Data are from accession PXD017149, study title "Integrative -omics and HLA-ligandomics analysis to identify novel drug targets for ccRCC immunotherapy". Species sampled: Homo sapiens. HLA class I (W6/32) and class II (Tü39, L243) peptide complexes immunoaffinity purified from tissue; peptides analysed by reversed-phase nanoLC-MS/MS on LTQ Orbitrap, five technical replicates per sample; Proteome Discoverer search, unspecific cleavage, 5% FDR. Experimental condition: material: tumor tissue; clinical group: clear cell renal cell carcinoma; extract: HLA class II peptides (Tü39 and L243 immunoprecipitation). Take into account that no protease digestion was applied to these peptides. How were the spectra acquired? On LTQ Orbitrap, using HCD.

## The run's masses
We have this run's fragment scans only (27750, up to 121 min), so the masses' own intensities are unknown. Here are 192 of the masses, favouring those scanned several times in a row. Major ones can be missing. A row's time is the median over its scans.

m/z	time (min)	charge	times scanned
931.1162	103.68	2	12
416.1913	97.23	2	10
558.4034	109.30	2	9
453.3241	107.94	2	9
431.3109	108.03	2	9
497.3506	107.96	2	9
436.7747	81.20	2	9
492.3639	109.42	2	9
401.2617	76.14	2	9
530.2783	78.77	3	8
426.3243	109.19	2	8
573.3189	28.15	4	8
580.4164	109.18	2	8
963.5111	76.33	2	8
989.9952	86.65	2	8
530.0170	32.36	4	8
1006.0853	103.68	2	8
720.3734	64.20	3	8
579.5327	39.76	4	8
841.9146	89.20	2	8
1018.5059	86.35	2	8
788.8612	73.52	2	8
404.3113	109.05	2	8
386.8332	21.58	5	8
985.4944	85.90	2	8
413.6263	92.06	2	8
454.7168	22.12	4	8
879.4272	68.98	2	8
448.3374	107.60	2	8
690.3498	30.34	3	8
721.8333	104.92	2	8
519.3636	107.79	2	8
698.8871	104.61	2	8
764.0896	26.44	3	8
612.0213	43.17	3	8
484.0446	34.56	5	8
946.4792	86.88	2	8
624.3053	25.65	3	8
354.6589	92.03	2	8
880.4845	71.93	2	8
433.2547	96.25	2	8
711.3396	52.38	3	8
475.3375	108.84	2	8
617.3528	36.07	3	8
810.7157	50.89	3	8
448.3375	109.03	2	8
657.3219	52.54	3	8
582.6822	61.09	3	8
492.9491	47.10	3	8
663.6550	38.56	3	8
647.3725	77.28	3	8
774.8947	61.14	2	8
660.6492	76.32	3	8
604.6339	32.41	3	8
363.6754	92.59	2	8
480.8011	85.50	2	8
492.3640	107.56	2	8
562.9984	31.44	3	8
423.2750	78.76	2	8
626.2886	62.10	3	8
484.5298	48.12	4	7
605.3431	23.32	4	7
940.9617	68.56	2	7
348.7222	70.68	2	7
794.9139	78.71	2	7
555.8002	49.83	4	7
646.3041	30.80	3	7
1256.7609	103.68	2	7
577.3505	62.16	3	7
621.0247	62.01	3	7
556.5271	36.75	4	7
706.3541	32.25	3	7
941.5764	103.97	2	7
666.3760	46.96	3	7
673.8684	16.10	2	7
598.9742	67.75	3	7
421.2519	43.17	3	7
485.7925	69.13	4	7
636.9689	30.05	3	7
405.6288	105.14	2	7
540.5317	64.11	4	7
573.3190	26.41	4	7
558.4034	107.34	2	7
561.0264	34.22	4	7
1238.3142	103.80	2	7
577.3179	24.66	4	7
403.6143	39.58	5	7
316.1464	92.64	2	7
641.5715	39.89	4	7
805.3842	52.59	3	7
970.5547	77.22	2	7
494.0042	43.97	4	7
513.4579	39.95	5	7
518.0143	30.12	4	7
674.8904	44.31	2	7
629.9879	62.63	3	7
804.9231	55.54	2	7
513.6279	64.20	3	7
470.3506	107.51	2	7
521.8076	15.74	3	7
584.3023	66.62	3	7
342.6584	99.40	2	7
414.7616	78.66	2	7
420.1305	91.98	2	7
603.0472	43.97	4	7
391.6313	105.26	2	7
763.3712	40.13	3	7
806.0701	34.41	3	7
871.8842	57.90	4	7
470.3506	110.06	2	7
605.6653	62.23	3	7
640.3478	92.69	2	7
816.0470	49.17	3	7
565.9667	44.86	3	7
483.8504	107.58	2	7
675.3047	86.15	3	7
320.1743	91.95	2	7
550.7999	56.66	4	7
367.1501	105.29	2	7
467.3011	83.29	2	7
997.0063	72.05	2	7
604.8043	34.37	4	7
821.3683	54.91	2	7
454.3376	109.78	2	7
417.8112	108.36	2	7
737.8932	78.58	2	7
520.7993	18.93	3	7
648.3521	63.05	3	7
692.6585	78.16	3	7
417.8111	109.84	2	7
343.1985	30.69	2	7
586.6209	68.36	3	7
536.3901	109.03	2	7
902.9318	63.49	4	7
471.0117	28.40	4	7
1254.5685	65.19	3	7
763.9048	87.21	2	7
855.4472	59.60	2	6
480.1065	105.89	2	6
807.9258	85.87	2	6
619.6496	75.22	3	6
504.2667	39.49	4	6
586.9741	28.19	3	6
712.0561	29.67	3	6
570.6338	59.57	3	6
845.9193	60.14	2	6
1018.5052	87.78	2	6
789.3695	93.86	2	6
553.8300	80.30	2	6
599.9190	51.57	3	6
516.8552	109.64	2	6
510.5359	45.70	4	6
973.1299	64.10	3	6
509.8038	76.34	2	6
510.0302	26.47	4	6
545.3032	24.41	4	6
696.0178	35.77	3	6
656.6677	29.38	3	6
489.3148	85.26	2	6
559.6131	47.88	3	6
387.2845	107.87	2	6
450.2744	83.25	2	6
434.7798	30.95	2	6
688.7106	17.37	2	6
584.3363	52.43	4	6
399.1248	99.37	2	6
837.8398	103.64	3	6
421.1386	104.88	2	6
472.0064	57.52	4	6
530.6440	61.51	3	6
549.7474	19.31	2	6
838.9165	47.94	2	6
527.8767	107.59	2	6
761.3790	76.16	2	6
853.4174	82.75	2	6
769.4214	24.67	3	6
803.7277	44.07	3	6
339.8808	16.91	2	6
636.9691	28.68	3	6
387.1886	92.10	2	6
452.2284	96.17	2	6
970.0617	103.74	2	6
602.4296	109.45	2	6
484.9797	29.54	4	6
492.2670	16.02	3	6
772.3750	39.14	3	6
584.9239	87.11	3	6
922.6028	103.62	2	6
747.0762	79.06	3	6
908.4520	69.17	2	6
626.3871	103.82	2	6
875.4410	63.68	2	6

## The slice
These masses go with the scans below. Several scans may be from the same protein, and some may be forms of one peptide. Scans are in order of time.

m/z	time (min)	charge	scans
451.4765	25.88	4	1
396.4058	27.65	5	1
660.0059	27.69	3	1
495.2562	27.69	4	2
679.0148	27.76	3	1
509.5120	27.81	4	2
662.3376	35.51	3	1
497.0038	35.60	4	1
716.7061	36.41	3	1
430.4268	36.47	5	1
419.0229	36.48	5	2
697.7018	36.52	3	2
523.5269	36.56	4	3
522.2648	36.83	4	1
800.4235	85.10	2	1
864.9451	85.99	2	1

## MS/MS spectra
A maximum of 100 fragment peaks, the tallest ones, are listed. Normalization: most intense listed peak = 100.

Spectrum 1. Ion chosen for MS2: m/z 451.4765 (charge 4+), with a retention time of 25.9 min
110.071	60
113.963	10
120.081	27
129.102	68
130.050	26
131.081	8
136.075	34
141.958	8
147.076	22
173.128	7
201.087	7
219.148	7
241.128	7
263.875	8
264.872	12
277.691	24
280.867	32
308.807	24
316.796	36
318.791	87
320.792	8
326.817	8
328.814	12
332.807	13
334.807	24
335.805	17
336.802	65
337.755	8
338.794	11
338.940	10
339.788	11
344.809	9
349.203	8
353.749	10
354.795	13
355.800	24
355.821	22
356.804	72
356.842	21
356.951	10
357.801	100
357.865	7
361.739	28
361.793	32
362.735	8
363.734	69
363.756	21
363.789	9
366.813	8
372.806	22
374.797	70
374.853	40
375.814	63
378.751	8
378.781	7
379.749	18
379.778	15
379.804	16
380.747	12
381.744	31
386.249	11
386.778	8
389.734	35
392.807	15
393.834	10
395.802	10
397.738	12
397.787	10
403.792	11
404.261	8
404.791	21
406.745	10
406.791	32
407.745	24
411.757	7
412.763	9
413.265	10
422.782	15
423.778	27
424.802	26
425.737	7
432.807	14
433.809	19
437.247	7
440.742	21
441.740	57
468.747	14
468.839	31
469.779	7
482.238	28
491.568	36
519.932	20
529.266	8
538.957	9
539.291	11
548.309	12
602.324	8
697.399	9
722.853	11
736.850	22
Top hit: TRKPVDEYKDCHLAQ
Conf.: very likely
From: Serotransferrin (TF, P02787)
Peaks accounted for:
H immonium 110.071
y1-NH3 130.050
Y immonium 136.075
y1 147.076
y2-NH3 201.087
b2-NH3 241.128
b6²⁺ 349.203
b3 386.249
b12³⁺ 491.568
b13³⁺ 529.266
b6 697.399
b12²⁺ 736.850

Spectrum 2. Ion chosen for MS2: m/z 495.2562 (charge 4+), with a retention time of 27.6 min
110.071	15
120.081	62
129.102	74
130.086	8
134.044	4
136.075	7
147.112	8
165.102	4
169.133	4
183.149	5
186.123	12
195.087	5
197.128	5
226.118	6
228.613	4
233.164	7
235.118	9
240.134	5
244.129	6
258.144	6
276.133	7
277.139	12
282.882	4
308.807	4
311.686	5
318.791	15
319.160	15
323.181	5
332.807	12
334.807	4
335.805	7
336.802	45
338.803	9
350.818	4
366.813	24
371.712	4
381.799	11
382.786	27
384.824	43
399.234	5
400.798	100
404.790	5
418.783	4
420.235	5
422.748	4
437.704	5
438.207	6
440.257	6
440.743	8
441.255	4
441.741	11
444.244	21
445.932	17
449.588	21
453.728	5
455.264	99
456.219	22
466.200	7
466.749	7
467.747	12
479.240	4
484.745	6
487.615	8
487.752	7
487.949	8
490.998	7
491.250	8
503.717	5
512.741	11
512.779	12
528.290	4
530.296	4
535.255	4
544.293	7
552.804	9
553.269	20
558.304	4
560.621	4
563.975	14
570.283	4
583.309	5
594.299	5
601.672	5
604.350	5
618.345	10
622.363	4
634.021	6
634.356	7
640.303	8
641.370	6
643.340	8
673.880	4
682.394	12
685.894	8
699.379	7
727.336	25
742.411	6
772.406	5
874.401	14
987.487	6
Top hit: KDKSKEFQLFSSPHGKD
Conf.: near certain
From: Serotransferrin (TF, P02787)
Peaks accounted for:
H immonium 110.071
F immonium 120.081
y1 134.044
b2-H2O 226.118
y4²⁺ 228.613
b2 244.129
y5²⁺ 277.139
y3 319.160
int HGK 323.181
int PHGK 420.235
y8²⁺ 437.704
y4-H2O 438.207
y4 456.219
b8-NH3²⁺ 487.752
precursor-NH3⁴⁺ 490.998
precursor-NH3⁴⁺+i 491.250
y5-H2O 535.255
b9-NH3²⁺ 544.293
b9²⁺ 552.804
y5 553.269
y6 640.303
y7 727.336
y8 874.401
y9 987.487

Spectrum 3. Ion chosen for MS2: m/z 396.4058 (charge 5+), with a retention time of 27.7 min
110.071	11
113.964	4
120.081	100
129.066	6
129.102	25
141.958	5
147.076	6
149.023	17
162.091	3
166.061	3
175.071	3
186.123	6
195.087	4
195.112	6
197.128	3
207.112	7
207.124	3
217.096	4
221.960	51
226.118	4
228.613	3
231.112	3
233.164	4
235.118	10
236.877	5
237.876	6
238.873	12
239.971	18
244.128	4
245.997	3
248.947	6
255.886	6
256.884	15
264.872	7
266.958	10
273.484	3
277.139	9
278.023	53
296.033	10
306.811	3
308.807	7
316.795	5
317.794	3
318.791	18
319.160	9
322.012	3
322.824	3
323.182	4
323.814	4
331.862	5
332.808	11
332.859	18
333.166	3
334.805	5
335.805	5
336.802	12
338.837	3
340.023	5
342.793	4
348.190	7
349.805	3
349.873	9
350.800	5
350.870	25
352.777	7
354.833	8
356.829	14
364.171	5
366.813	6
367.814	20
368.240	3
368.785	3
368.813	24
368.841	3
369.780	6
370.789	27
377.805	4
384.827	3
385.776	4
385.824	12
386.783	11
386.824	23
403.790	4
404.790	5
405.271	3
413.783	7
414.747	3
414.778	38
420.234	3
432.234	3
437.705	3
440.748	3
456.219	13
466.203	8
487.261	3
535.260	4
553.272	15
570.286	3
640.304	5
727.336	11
The same neutral mass as scan 2, in a different charge state and at about the same time. The peaks in common include scan 2's y3, y4, y4²⁺, y5, y5²⁺, y6, y7 and y8²⁺.
Top hit: KDKSKEFQLFSSPHGKD
Conf.: near certain
From: Serotransferrin (TF, P02787)
Peaks accounted for:
H immonium 110.071
F immonium 120.081
b2-H2O 226.118
y4²⁺ 228.613
b2 244.128
y5²⁺ 277.139
y3 319.160
int HGK 323.182
int LFS 348.190
y7²⁺ 364.171
y16⁵⁺ 370.789
int PHGK 420.234
b7²⁺ 432.234
y8²⁺ 437.705
y4 456.219
b8-H2O²⁺ 487.261
y5-H2O 535.260
y5 553.272
y6 640.304
y7 727.336

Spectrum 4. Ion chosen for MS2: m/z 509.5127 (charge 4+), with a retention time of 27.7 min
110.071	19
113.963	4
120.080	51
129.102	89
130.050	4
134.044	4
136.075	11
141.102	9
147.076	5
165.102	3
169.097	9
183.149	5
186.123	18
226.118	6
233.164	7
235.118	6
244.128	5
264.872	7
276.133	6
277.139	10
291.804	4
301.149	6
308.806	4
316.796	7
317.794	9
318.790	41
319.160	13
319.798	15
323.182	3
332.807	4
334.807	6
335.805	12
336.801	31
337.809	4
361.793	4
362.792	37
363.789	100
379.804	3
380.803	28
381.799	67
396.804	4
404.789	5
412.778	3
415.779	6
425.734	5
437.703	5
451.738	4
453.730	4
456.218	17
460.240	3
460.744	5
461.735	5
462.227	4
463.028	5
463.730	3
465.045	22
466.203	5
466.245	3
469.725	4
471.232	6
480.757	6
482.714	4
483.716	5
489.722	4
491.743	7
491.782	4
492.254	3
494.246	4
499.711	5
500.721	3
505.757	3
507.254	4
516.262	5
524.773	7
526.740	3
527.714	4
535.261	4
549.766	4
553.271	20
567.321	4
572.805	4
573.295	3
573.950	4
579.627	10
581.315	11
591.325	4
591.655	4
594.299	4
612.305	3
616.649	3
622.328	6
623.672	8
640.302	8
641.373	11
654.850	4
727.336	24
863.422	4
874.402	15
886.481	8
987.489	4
Compared with scan 2, this peptide measures about 57.03 Da heavier. Recurring here: that scan's y4, y5, y5²⁺, y6, y7, y8, y8²⁺ and y9. Shifted by that mass, divided by the ion's charge: that scan's b2 to 301.149 (b3 here), b9²⁺ to 581.315 (b10²⁺ here).
Top hit: GKDKSKEFQLFSSPHGKD
Conf.: near certain
From: Serotransferrin (TF, P02787)
Peaks accounted for:
H immonium 110.071
F immonium 120.080
y1 134.044
b2-NH3 169.097
b2 186.123
y2-H2O 244.128
y5²⁺ 277.139
b3 301.149
y3 319.160
int HGK 323.182
y8²⁺ 437.703
b8-H2O²⁺ 451.738
y4 456.218
b8²⁺ 460.744
y9²⁺ 494.246
y13³⁺ 507.254
b9-NH3²⁺ 516.262
b9²⁺ 524.773
y5-H2O 535.261
y10-NH3²⁺ 549.766
y5 553.271
b10-NH3²⁺ 572.805
b10²⁺ 581.315
y6 640.302
b11²⁺ 654.850
y7 727.336
y8 874.402
y9 987.489

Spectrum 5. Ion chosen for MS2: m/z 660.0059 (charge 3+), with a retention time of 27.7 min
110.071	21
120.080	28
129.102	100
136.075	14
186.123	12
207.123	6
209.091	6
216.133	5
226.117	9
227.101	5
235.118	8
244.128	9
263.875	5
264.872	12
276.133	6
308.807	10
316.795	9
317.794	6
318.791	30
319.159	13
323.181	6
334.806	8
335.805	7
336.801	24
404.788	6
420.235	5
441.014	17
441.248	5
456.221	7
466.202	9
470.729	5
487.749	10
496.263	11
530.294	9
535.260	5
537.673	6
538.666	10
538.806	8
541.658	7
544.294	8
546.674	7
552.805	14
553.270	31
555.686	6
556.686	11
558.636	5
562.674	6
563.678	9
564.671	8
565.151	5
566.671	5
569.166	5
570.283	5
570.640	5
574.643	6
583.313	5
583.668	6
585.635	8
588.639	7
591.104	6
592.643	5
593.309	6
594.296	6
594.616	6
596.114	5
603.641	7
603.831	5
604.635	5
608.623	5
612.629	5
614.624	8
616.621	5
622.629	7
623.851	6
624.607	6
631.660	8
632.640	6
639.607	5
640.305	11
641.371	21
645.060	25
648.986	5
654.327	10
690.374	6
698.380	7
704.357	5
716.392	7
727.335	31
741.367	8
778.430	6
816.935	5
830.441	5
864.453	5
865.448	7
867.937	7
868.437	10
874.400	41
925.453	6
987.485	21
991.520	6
The same neutral mass as scan 2, at another charge and at about the same time. Shared peaks include scan 2's b9²⁺, y3, y4, y5, y6, y7, y8 and y9.
Top hit: KDKSKEFQLFSSPHGKD
Conf.: near certain
From: Serotransferrin (TF, P02787)
Peaks accounted for:
H immonium 110.071
F immonium 120.080
a2 216.133
b2-H2O 226.117
b2-NH3 227.101
b2 244.128
y3 319.159
int HGK 323.181
int PHGK 420.235
b4-H2O 441.248
y4 456.221
b8-NH3²⁺ 487.749
b8²⁺ 496.263
y5-H2O 535.260
b9-NH3²⁺ 544.294
b9²⁺ 552.805
y5 553.270
y6 640.305
precursor-NH3³⁺ 654.327
b6-H2O 698.380
b12-H2O²⁺ 704.357
b6 716.392
y7 727.335
y15²⁺ 867.937
y15²⁺+i 868.437
y8 874.400
y16²⁺ 925.453
y9 987.485
b8 991.520

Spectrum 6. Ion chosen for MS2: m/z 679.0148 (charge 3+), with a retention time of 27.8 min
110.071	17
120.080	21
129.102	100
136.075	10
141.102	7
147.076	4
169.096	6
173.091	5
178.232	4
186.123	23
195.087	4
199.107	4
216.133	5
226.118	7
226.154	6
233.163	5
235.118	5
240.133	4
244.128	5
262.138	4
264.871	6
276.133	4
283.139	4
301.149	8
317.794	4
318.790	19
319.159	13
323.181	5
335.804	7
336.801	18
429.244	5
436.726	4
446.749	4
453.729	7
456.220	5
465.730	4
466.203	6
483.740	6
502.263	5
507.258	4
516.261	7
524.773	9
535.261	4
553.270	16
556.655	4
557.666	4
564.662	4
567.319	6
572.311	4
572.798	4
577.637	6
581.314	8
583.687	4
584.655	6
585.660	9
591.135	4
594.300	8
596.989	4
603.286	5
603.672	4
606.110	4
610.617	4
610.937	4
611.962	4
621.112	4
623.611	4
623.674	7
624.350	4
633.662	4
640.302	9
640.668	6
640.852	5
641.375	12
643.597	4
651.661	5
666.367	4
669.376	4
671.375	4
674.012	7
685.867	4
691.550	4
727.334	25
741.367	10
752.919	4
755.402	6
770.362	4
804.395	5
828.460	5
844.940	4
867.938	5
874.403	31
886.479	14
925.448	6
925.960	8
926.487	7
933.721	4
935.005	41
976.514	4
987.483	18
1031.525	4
The same neutral mass as scan 4, at another charge and at about the same time. Recurring here: scan 4's b10²⁺, y3, y4, y5, y6, y7, y8 and y9.
Top hit: GKDKSKEFQLFSSPHGKD
Conf.: near certain
From: Serotransferrin (TF, P02787)
Peaks accounted for:
H immonium 110.071
F immonium 120.080
b2-NH3 169.096
b2 186.123
y2-H2O 244.128
y2 262.138
b3-H2O 283.139
b3 301.149
y3 319.159
int HGK 323.181
b4 429.244
y4 456.220
b9-NH3²⁺ 516.261
b9²⁺ 524.773
y5-H2O 535.261
y5 553.270
b10-H2O²⁺ 572.311
b10-NH3²⁺ 572.798
b10²⁺ 581.314
y6 640.302
y7 727.334
b7-H2O 755.402
y15²⁺ 867.938
y8 874.403
y16²⁺ 925.448
y9 987.483

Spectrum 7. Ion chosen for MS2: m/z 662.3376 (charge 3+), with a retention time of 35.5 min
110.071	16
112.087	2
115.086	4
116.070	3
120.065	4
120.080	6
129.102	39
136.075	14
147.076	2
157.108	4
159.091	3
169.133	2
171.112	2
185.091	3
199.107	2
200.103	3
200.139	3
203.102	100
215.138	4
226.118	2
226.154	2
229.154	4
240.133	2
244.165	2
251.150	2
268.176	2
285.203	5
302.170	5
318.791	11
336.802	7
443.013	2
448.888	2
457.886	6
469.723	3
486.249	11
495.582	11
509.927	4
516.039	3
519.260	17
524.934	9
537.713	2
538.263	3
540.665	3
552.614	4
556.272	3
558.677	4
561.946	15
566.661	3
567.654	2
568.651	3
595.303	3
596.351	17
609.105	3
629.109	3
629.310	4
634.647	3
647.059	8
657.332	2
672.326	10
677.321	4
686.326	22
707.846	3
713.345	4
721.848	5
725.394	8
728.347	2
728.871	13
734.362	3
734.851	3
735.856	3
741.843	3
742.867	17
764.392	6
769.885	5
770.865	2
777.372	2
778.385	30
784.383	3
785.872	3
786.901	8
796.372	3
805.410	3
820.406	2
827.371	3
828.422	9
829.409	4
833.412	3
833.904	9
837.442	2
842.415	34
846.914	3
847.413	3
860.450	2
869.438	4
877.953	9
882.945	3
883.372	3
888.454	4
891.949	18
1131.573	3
Top hit: RKPVDEYKDCHLAQVPS
Conf.: near certain
From: Serotransferrin (TF, P02787)
Peaks accounted for:
H immonium 110.071
R-NH3 immonium 112.087
Y immonium 136.075
y2-H2O 185.091
int AQ 200.103
y2 203.102
int KP 226.154
int HL 251.150
b2-NH3 268.176
b2 285.203
y3 302.170
b5 596.351
b11-H2O²⁺ 677.321
b11²⁺ 686.326
b6 725.394
b12²⁺ 742.867
b13²⁺ 778.385
b14-H2O²⁺ 833.412
b14-NH3²⁺ 833.904
b14²⁺ 842.415
b15-H2O²⁺ 882.945
b7 888.454
b15²⁺ 891.949
b9 1131.573

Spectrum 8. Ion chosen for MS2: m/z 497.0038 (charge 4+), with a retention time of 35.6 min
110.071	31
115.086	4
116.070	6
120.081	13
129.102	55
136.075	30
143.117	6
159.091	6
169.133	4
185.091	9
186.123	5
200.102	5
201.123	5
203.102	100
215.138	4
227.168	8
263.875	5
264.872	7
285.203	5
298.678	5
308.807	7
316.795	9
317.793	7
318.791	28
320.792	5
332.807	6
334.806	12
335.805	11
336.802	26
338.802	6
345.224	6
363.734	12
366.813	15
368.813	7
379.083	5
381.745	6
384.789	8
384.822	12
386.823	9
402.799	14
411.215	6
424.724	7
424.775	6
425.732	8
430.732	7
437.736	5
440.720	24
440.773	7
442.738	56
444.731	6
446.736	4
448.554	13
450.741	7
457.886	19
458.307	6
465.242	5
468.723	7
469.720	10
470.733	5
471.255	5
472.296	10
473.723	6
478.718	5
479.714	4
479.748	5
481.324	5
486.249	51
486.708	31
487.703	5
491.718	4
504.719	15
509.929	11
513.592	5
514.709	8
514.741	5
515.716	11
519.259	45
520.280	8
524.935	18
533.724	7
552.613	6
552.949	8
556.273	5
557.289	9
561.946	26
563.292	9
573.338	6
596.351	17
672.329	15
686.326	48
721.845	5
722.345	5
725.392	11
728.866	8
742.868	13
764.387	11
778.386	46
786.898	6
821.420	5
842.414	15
Same neutral mass as scan 7, at another charge and at about the same time. Recurring here: that scan's b2, b5, b6, b11²⁺, b12²⁺, b13²⁺, b14²⁺ and y2.
Top hit: RKPVDEYKDCHLAQVPS
Conf.: near certain
From: Serotransferrin (TF, P02787)
Peaks accounted for:
H immonium 110.071
Y immonium 136.075
y2-H2O 185.091
y2 203.102
b2 285.203
b5²⁺ 298.678
b7²⁺ 444.731
b11³⁺ 457.886
b4 481.324
b13³⁺ 519.259
b9-H2O²⁺ 557.289
b14³⁺ 561.946
b5 596.351
b11²⁺ 686.326
b6 725.392
b12²⁺ 742.868
b13²⁺ 778.386
b14²⁺ 842.414

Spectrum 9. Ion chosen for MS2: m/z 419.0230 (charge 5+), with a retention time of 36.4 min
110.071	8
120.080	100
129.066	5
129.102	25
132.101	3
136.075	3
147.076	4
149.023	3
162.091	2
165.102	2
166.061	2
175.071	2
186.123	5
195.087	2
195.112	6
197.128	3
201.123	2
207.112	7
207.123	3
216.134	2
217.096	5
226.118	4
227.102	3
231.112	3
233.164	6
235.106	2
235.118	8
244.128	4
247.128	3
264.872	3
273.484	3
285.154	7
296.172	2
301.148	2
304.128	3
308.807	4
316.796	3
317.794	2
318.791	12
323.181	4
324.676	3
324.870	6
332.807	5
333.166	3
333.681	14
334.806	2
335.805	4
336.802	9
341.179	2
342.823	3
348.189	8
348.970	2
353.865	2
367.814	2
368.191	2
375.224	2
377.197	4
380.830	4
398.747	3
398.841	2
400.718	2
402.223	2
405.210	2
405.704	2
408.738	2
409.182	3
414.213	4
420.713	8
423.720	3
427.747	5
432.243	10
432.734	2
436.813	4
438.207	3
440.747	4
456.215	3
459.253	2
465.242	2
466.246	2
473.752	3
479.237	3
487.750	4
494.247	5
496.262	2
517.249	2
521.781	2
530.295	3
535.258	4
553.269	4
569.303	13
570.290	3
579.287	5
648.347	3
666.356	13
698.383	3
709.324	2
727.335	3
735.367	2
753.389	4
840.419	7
Compared with scan 5, the neutral mass is about 113.08 Da heavier. Recurring here: that scan's b2 and b8²⁺. Shifted by that mass: scan 5's y3 to 432.243 (y4 here), y4 to 569.303 (y5 here), y5 to 666.356 (y6 here), y6 to 753.389 (y7 here), y7 to 840.419 (y8 here).
Top hit: KDKSKEFQLFSSPHGKDL
Conf.: near certain
From: Serotransferrin (TF, P02787)
Peaks accounted for:
H immonium 110.071
F immonium 120.080
y1 132.101
int SS-CO 147.076
int SS 175.071
int GK 186.123
int HG 195.087
int FS-CO 207.112
int PH-CO 207.123
a2 216.134
int FS-H2O 217.096
b2-H2O 226.118
b2-NH3 227.102
int FS 235.106
int PH 235.118
b2 244.128
y2 247.128
y5²⁺ 285.154
int GKD 301.148
int HGK 323.181
y6-H2O²⁺ 324.676
y6²⁺ 333.681
int LFS 348.189
y7-H2O²⁺ 368.191
y3 375.224
y7²⁺ 377.197
int KEF 405.210
int SSPH 409.182
y8²⁺ 420.713
b7-NH3²⁺ 423.720
y4 432.243
int HGKD 438.207
b4 459.253
b8-NH3²⁺ 487.750
y9²⁺ 494.247
b8²⁺ 496.262
int PHGKD 535.258
y5 569.303
y6-H2O 648.347
y6 666.356
b6-H2O 698.383
y7 753.389
y8 840.419

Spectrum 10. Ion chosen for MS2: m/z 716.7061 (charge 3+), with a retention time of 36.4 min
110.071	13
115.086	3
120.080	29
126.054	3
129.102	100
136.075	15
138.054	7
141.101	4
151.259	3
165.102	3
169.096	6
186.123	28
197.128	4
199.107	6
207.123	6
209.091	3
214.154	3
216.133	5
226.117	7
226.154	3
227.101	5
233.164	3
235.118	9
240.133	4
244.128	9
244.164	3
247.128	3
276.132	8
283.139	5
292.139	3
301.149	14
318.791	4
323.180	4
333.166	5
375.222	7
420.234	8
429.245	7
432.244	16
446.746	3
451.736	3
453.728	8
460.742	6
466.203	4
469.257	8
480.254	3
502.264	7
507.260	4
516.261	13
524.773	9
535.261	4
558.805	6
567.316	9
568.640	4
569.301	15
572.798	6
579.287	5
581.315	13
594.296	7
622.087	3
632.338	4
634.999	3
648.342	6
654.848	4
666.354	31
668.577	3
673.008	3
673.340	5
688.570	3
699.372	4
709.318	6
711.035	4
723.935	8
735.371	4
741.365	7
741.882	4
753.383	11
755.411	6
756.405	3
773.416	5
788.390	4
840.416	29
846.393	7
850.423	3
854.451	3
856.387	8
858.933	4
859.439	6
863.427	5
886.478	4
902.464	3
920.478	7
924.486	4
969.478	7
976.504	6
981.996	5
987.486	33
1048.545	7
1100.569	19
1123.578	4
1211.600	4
Compared with scan 9, this peptide measures about 57.02 Da heavier. The peaks in common include scan 9's y2, y3, y4, y5, y6, y7 and y8. Moved by the same mass, divided by the ion's charge: that scan's b2 to 301.149 (b3 here), b8²⁺ to 524.773 (b9²⁺ here).
Top hit: GKDKSKEFQLFSSPHGKDL
Conf.: near certain
From: Serotransferrin (TF, P02787)
Peaks accounted for:
H immonium 110.071
F immonium 120.080
b2-NH3 169.096
b2 186.123
int PH-CO 207.123
int KS 216.133
int PH 235.118
int KD 244.128
y2 247.128
int FQ 276.132
b3-H2O 283.139
int PHG 292.139
b3 301.149
int HGK 323.180
y3 375.222
int PHGK 420.234
b4 429.245
y4 432.244
b8-H2O²⁺ 451.736
b8²⁺ 460.742
b9-NH3²⁺ 516.261
b9²⁺ 524.773
int PHGKD 535.261
y5 569.301
b10-NH3²⁺ 572.798
b10²⁺ 581.315
y6-H2O 648.342
b11²⁺ 654.848
y6 666.354
precursor-NH3³⁺ 711.035
y7-H2O 735.371
b13²⁺ 741.882
y7 753.383
b7 773.416
y8 840.416
b15-NH3²⁺ 850.423
b15²⁺ 858.933
b15²⁺+i 859.439
b8-H2O 902.464
b8 920.478
y16²⁺ 924.486
y9-H2O 969.478
y17²⁺ 981.996
y9 987.486
b9 1048.545
y10 1100.569
y11-NH3 1211.600

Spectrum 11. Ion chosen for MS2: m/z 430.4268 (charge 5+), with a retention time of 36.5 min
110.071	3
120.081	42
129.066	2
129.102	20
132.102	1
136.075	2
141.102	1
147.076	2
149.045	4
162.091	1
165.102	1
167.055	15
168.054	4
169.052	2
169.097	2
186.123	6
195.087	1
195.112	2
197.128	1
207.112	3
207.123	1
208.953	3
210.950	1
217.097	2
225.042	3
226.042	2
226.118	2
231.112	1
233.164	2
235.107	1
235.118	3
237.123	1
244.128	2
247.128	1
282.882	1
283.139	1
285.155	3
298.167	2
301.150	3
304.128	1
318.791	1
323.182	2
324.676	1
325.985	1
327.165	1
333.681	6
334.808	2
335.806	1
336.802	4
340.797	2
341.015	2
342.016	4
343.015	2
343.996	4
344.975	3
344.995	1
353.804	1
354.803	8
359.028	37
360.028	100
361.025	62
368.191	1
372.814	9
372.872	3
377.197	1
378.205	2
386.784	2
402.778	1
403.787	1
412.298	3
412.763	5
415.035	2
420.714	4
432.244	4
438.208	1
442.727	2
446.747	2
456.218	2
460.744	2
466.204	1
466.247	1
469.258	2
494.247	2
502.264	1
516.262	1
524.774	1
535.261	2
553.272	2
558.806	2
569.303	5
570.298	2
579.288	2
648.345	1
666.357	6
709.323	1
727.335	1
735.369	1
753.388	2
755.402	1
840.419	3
The same neutral mass as scan 10, at another charge and at about the same time. Shared peaks include scan 10's b8²⁺, b9²⁺, y2, y4, y5, y6, y7 and y8.
Top hit: GKDKSKEFQLFSSPHGKDL
Conf.: near certain
From: Serotransferrin (TF, P02787)
Peaks accounted for:
H immonium 110.071
F immonium 120.081
y1 132.102
b2-NH3 169.097
b2 186.123
y2 247.128
b3-H2O 283.139
y5²⁺ 285.155
b3 301.150
int HGK 323.182
y6-H2O²⁺ 324.676
y6²⁺ 333.681
y7-H2O²⁺ 368.191
y7²⁺ 377.197
b7-H2O²⁺ 378.205
y8²⁺ 420.714
y4 432.244
int HGKD 438.208
b8²⁺ 460.744
y9²⁺ 494.247
b9-NH3²⁺ 516.262
b9²⁺ 524.774
int PHGKD 535.261
y5 569.303
y6-H2O 648.345
y6 666.357
y7 753.388
b7-H2O 755.402
y8 840.419

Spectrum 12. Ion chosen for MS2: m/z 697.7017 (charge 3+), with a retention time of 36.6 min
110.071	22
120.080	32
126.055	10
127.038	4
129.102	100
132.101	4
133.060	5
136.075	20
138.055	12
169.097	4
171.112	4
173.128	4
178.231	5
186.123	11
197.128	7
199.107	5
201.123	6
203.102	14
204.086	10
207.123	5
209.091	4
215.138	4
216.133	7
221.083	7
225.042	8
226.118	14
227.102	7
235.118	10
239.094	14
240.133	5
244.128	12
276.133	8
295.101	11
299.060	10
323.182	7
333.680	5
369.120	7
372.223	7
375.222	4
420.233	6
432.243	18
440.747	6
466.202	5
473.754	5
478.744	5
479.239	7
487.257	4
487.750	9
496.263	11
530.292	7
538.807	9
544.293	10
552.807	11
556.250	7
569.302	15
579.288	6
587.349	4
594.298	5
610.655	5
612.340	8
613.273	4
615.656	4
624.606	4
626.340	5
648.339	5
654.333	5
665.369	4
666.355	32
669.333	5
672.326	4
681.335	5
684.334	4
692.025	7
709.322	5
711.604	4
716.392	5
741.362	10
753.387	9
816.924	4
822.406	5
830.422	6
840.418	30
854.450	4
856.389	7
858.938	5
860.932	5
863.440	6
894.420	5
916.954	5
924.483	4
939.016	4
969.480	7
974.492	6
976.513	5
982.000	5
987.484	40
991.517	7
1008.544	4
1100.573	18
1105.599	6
The same neutral mass as scan 9, in a different charge state and at about the same time. Shared peaks include that scan's y1, y3, y4, y5, y6, y6²⁺, y7 and y8.
Top hit: KDKSKEFQLFSSPHGKDL
Conf.: near certain
From: Serotransferrin (TF, P02787)
Peaks accounted for:
H immonium 110.071
F immonium 120.080
y1 132.101
int GK 186.123
int PH-CO 207.123
a2 216.133
b2-H2O 226.118
b2-NH3 227.102
int PH 235.118
b2 244.128
int FQ 276.133
int HGK 323.182
y6²⁺ 333.680
b3 372.223
y3 375.222
int PHGK 420.233
y4 432.243
b8-H2O²⁺ 487.257
b8-NH3²⁺ 487.750
b8²⁺ 496.263
b9-NH3²⁺ 544.293
b9²⁺ 552.807
y5 569.302
b5 587.349
b10²⁺ 626.340
y6-H2O 648.339
y6 666.355
precursor-NH3³⁺ 692.025
b6 716.392
y7 753.387
y14²⁺ 816.924
y8-H2O 822.406
b14²⁺ 830.422
y8 840.418
b15²⁺ 858.938
y16²⁺ 924.483
y9-H2O 969.480
b8-NH3 974.492
y17²⁺ 982.000
y9 987.484
b8 991.517
y10 1100.573

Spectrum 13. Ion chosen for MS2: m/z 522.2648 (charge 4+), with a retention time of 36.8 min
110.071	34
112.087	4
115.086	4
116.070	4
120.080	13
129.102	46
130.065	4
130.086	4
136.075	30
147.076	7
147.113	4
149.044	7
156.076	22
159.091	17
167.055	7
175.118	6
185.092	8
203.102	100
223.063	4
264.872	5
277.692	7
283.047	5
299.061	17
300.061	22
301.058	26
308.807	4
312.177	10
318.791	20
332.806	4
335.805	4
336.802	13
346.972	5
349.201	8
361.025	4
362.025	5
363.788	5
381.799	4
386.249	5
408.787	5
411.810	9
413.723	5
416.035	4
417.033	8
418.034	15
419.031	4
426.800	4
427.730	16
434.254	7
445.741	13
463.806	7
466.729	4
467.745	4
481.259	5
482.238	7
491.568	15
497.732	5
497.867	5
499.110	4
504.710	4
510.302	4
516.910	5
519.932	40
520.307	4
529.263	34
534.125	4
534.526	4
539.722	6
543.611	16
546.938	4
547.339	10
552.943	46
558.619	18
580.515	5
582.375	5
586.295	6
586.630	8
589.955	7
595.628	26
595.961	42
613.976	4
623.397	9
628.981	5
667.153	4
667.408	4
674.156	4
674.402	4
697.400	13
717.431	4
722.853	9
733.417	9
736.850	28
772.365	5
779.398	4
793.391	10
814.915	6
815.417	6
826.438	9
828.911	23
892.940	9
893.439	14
Compared with scan 7, this peptide measures about 101.04 Da heavier. The peaks in common include that scan's y2. Moved by the same mass, divided by the ion's charge: that scan's b2 to 386.249 (b3 here), b5 to 697.400 (b6 here), b6 to 826.438 (b7 here), b11²⁺ to 736.850 (b12²⁺ here), b12²⁺ to 793.391 (b13²⁺ here).
Top hit: TRKPVDEYKDCHLAQVPS
Conf.: near certain
From: Serotransferrin (TF, P02787)
Peaks accounted for:
H immonium 110.071
R-NH3 immonium 112.087
Y immonium 136.075
y2-H2O 185.092
y2 203.102
b6²⁺ 349.201
b3 386.249
b7²⁺ 413.723
b12³⁺ 491.568
b13³⁺ 529.263
b14³⁺ 552.943
b5 582.375
b15³⁺ 595.628
b15³⁺+i 595.961
b6 697.400
b12²⁺ 736.850
b13²⁺ 793.391
b7 826.438
b14²⁺ 828.911
b15²⁺ 892.940
b15²⁺+i 893.439

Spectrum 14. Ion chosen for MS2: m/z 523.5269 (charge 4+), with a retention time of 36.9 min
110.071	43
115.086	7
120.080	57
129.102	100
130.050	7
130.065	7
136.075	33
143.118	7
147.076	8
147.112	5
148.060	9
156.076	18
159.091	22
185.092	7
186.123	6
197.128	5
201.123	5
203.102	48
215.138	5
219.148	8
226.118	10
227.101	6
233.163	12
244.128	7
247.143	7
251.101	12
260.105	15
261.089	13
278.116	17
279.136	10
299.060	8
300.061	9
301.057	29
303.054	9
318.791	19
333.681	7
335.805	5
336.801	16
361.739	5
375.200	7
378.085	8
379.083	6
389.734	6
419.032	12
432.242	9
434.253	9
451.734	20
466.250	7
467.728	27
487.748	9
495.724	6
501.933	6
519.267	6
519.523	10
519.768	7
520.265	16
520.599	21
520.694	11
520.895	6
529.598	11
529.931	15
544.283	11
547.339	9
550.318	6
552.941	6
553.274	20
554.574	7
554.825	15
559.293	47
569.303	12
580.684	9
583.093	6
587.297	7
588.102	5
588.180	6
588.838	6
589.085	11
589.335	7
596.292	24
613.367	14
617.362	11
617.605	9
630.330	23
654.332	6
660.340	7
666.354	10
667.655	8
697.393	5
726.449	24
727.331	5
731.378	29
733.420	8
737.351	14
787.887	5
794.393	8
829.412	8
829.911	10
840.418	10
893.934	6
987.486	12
The same neutral mass as scan 9, at another charge. Shared peaks include scan 9's b2, y4, y5, y6, y6²⁺ and y8.
Top hit: KDKSKEFQLFSSPHGKDL
Conf.: very likely
From: Serotransferrin (TF, P02787)
Peaks accounted for:
H immonium 110.071
F immonium 120.080
b2-H2O 226.118
b2-NH3 227.101
b2 244.128
y6²⁺ 333.681
y4 432.242
b8-NH3²⁺ 487.748
precursor-NH3⁴⁺ 519.267
precursor-NH3⁴⁺+i 519.523
y5 569.303
y6 666.354
y8 840.418
y9 987.486

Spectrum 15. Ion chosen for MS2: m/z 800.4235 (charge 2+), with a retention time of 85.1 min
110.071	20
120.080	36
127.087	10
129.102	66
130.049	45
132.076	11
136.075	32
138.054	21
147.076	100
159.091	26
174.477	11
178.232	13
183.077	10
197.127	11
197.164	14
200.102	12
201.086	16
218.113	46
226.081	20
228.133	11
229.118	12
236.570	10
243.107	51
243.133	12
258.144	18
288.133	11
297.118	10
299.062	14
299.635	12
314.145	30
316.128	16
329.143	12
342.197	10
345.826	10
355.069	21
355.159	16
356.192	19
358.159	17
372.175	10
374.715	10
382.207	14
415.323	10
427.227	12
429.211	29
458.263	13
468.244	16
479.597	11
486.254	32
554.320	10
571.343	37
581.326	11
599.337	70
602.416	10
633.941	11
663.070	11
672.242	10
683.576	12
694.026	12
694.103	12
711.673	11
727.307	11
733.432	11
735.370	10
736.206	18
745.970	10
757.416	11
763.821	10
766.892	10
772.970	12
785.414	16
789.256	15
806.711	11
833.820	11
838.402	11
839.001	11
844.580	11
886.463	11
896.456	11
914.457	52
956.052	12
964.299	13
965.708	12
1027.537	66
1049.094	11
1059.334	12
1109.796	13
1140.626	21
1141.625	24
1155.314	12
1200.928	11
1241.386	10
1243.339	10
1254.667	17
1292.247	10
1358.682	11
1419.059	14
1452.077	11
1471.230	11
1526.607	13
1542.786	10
Top hit: KEDLIWELLNQAQ
Conf.: near certain
From: Serotransferrin (TF, P02787)
Peaks accounted for:
y1-NH3 130.049
y1 147.076
W immonium 159.091
y2-H2O 200.102
y2-NH3 201.086
y2 218.113
b2 258.144
int NQA 314.145
y3-NH3 329.143
b3-H2O 355.159
int LNQ 356.192
int EDL 358.159
int LNQA 427.227
int IWE 429.211
b4-H2O 468.244
b4 486.254
a5 571.343
b5-H2O 581.326
b5 599.337
a6 757.416
b6 785.414
a7 886.463
b7-H2O 896.456
b7 914.457
b8 1027.537
b9 1140.626
b9+i 1141.625
b10 1254.667

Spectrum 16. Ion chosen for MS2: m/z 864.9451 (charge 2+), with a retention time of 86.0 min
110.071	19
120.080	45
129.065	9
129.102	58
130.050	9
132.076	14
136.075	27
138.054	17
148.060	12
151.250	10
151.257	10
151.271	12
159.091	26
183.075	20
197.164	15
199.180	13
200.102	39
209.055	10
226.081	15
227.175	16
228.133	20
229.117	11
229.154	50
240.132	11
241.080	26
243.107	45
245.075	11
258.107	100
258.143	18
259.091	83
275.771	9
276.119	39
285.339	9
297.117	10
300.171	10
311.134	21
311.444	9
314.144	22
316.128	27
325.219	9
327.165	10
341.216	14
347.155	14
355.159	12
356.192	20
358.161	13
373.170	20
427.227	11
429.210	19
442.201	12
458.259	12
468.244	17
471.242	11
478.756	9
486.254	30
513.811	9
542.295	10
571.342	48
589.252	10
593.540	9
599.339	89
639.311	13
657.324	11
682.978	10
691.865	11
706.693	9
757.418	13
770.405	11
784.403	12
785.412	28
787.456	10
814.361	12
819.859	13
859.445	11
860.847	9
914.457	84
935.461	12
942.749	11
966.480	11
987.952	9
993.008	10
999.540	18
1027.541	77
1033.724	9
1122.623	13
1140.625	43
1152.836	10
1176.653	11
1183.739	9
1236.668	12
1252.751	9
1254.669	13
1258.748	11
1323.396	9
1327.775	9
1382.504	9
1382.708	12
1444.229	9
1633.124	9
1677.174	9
Against scan 15, the neutral mass is about 129.04 Da heavier. The peaks in common include that scan's b2, b4, b5, b6, b7, b8, b9 and b10. Moved by the same mass: scan 15's y1 to 276.119 (y2 here), y2 to 347.155 (y3 here).
Top hit: KEDLIWELLNQAQE
Conf.: near certain
From: Serotransferrin (TF, P02787)
Peaks accounted for:
y1-H2O 130.050
y1 148.060
W immonium 159.091
int LI-CO 199.180
int QA 200.102
int LI 227.175
int LN 228.133
int DL 229.117
b2-H2O 240.132
int NQ 243.107
int ED 245.075
y2-H2O 258.107
b2 258.143
y2-NH3 259.091
y2 276.119
int IW 300.171
int NQA 314.144
int WE 316.128
int LLN 341.216
y3 347.155
b3-H2O 355.159
int LNQ 356.192
int EDL 358.161
b3 373.170
int LNQA 427.227
int IWE 429.210
int NQAQ 442.201
a4 458.259
b4-H2O 468.244
int EDLI 471.242
b4 486.254
int LIWE 542.295
a5 571.342
y5 589.252
b5 599.339
b11²⁺ 691.865
a6 757.418
b6 785.412
b7 914.457
a8 999.540
b8 1027.541
b9-H2O 1122.623
b9 1140.625
b10-H2O 1236.668
b10 1254.669

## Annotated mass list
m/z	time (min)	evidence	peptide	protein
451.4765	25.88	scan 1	TRKPVDEYKDCHLAQ	TF
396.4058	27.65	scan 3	KDKSKEFQLFSSPHGKD	TF
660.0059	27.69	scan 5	KDKSKEFQLFSSPHGKD	TF
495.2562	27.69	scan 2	KDKSKEFQLFSSPHGKD	TF
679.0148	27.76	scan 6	GKDKSKEFQLFSSPHGKD	TF
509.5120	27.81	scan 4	GKDKSKEFQLFSSPHGKD	TF
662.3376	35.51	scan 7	RKPVDEYKDCHLAQVPS	TF
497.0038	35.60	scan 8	RKPVDEYKDCHLAQVPS	TF
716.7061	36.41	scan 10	GKDKSKEFQLFSSPHGKDL	TF
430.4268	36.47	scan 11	GKDKSKEFQLFSSPHGKDL	TF
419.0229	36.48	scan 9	KDKSKEFQLFSSPHGKDL	TF
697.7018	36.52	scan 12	KDKSKEFQLFSSPHGKDL	TF
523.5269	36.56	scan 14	KDKSKEFQLFSSPHGKDL	TF
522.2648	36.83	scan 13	TRKPVDEYKDCHLAQVPS	TF
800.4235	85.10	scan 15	KEDLIWELLNQAQ	TF
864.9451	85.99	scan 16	KEDLIWELLNQAQE	TF

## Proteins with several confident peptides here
- Scans 1, 2, 3, 4, 5, 6, 7, 8, 9, 10, 11, 12, 13, 14, 15 and 16: 9 peptides of Serotransferrin (TF, P02787). These scans cover residues 250-267, 278-291 and 294-312 of its 698 residues.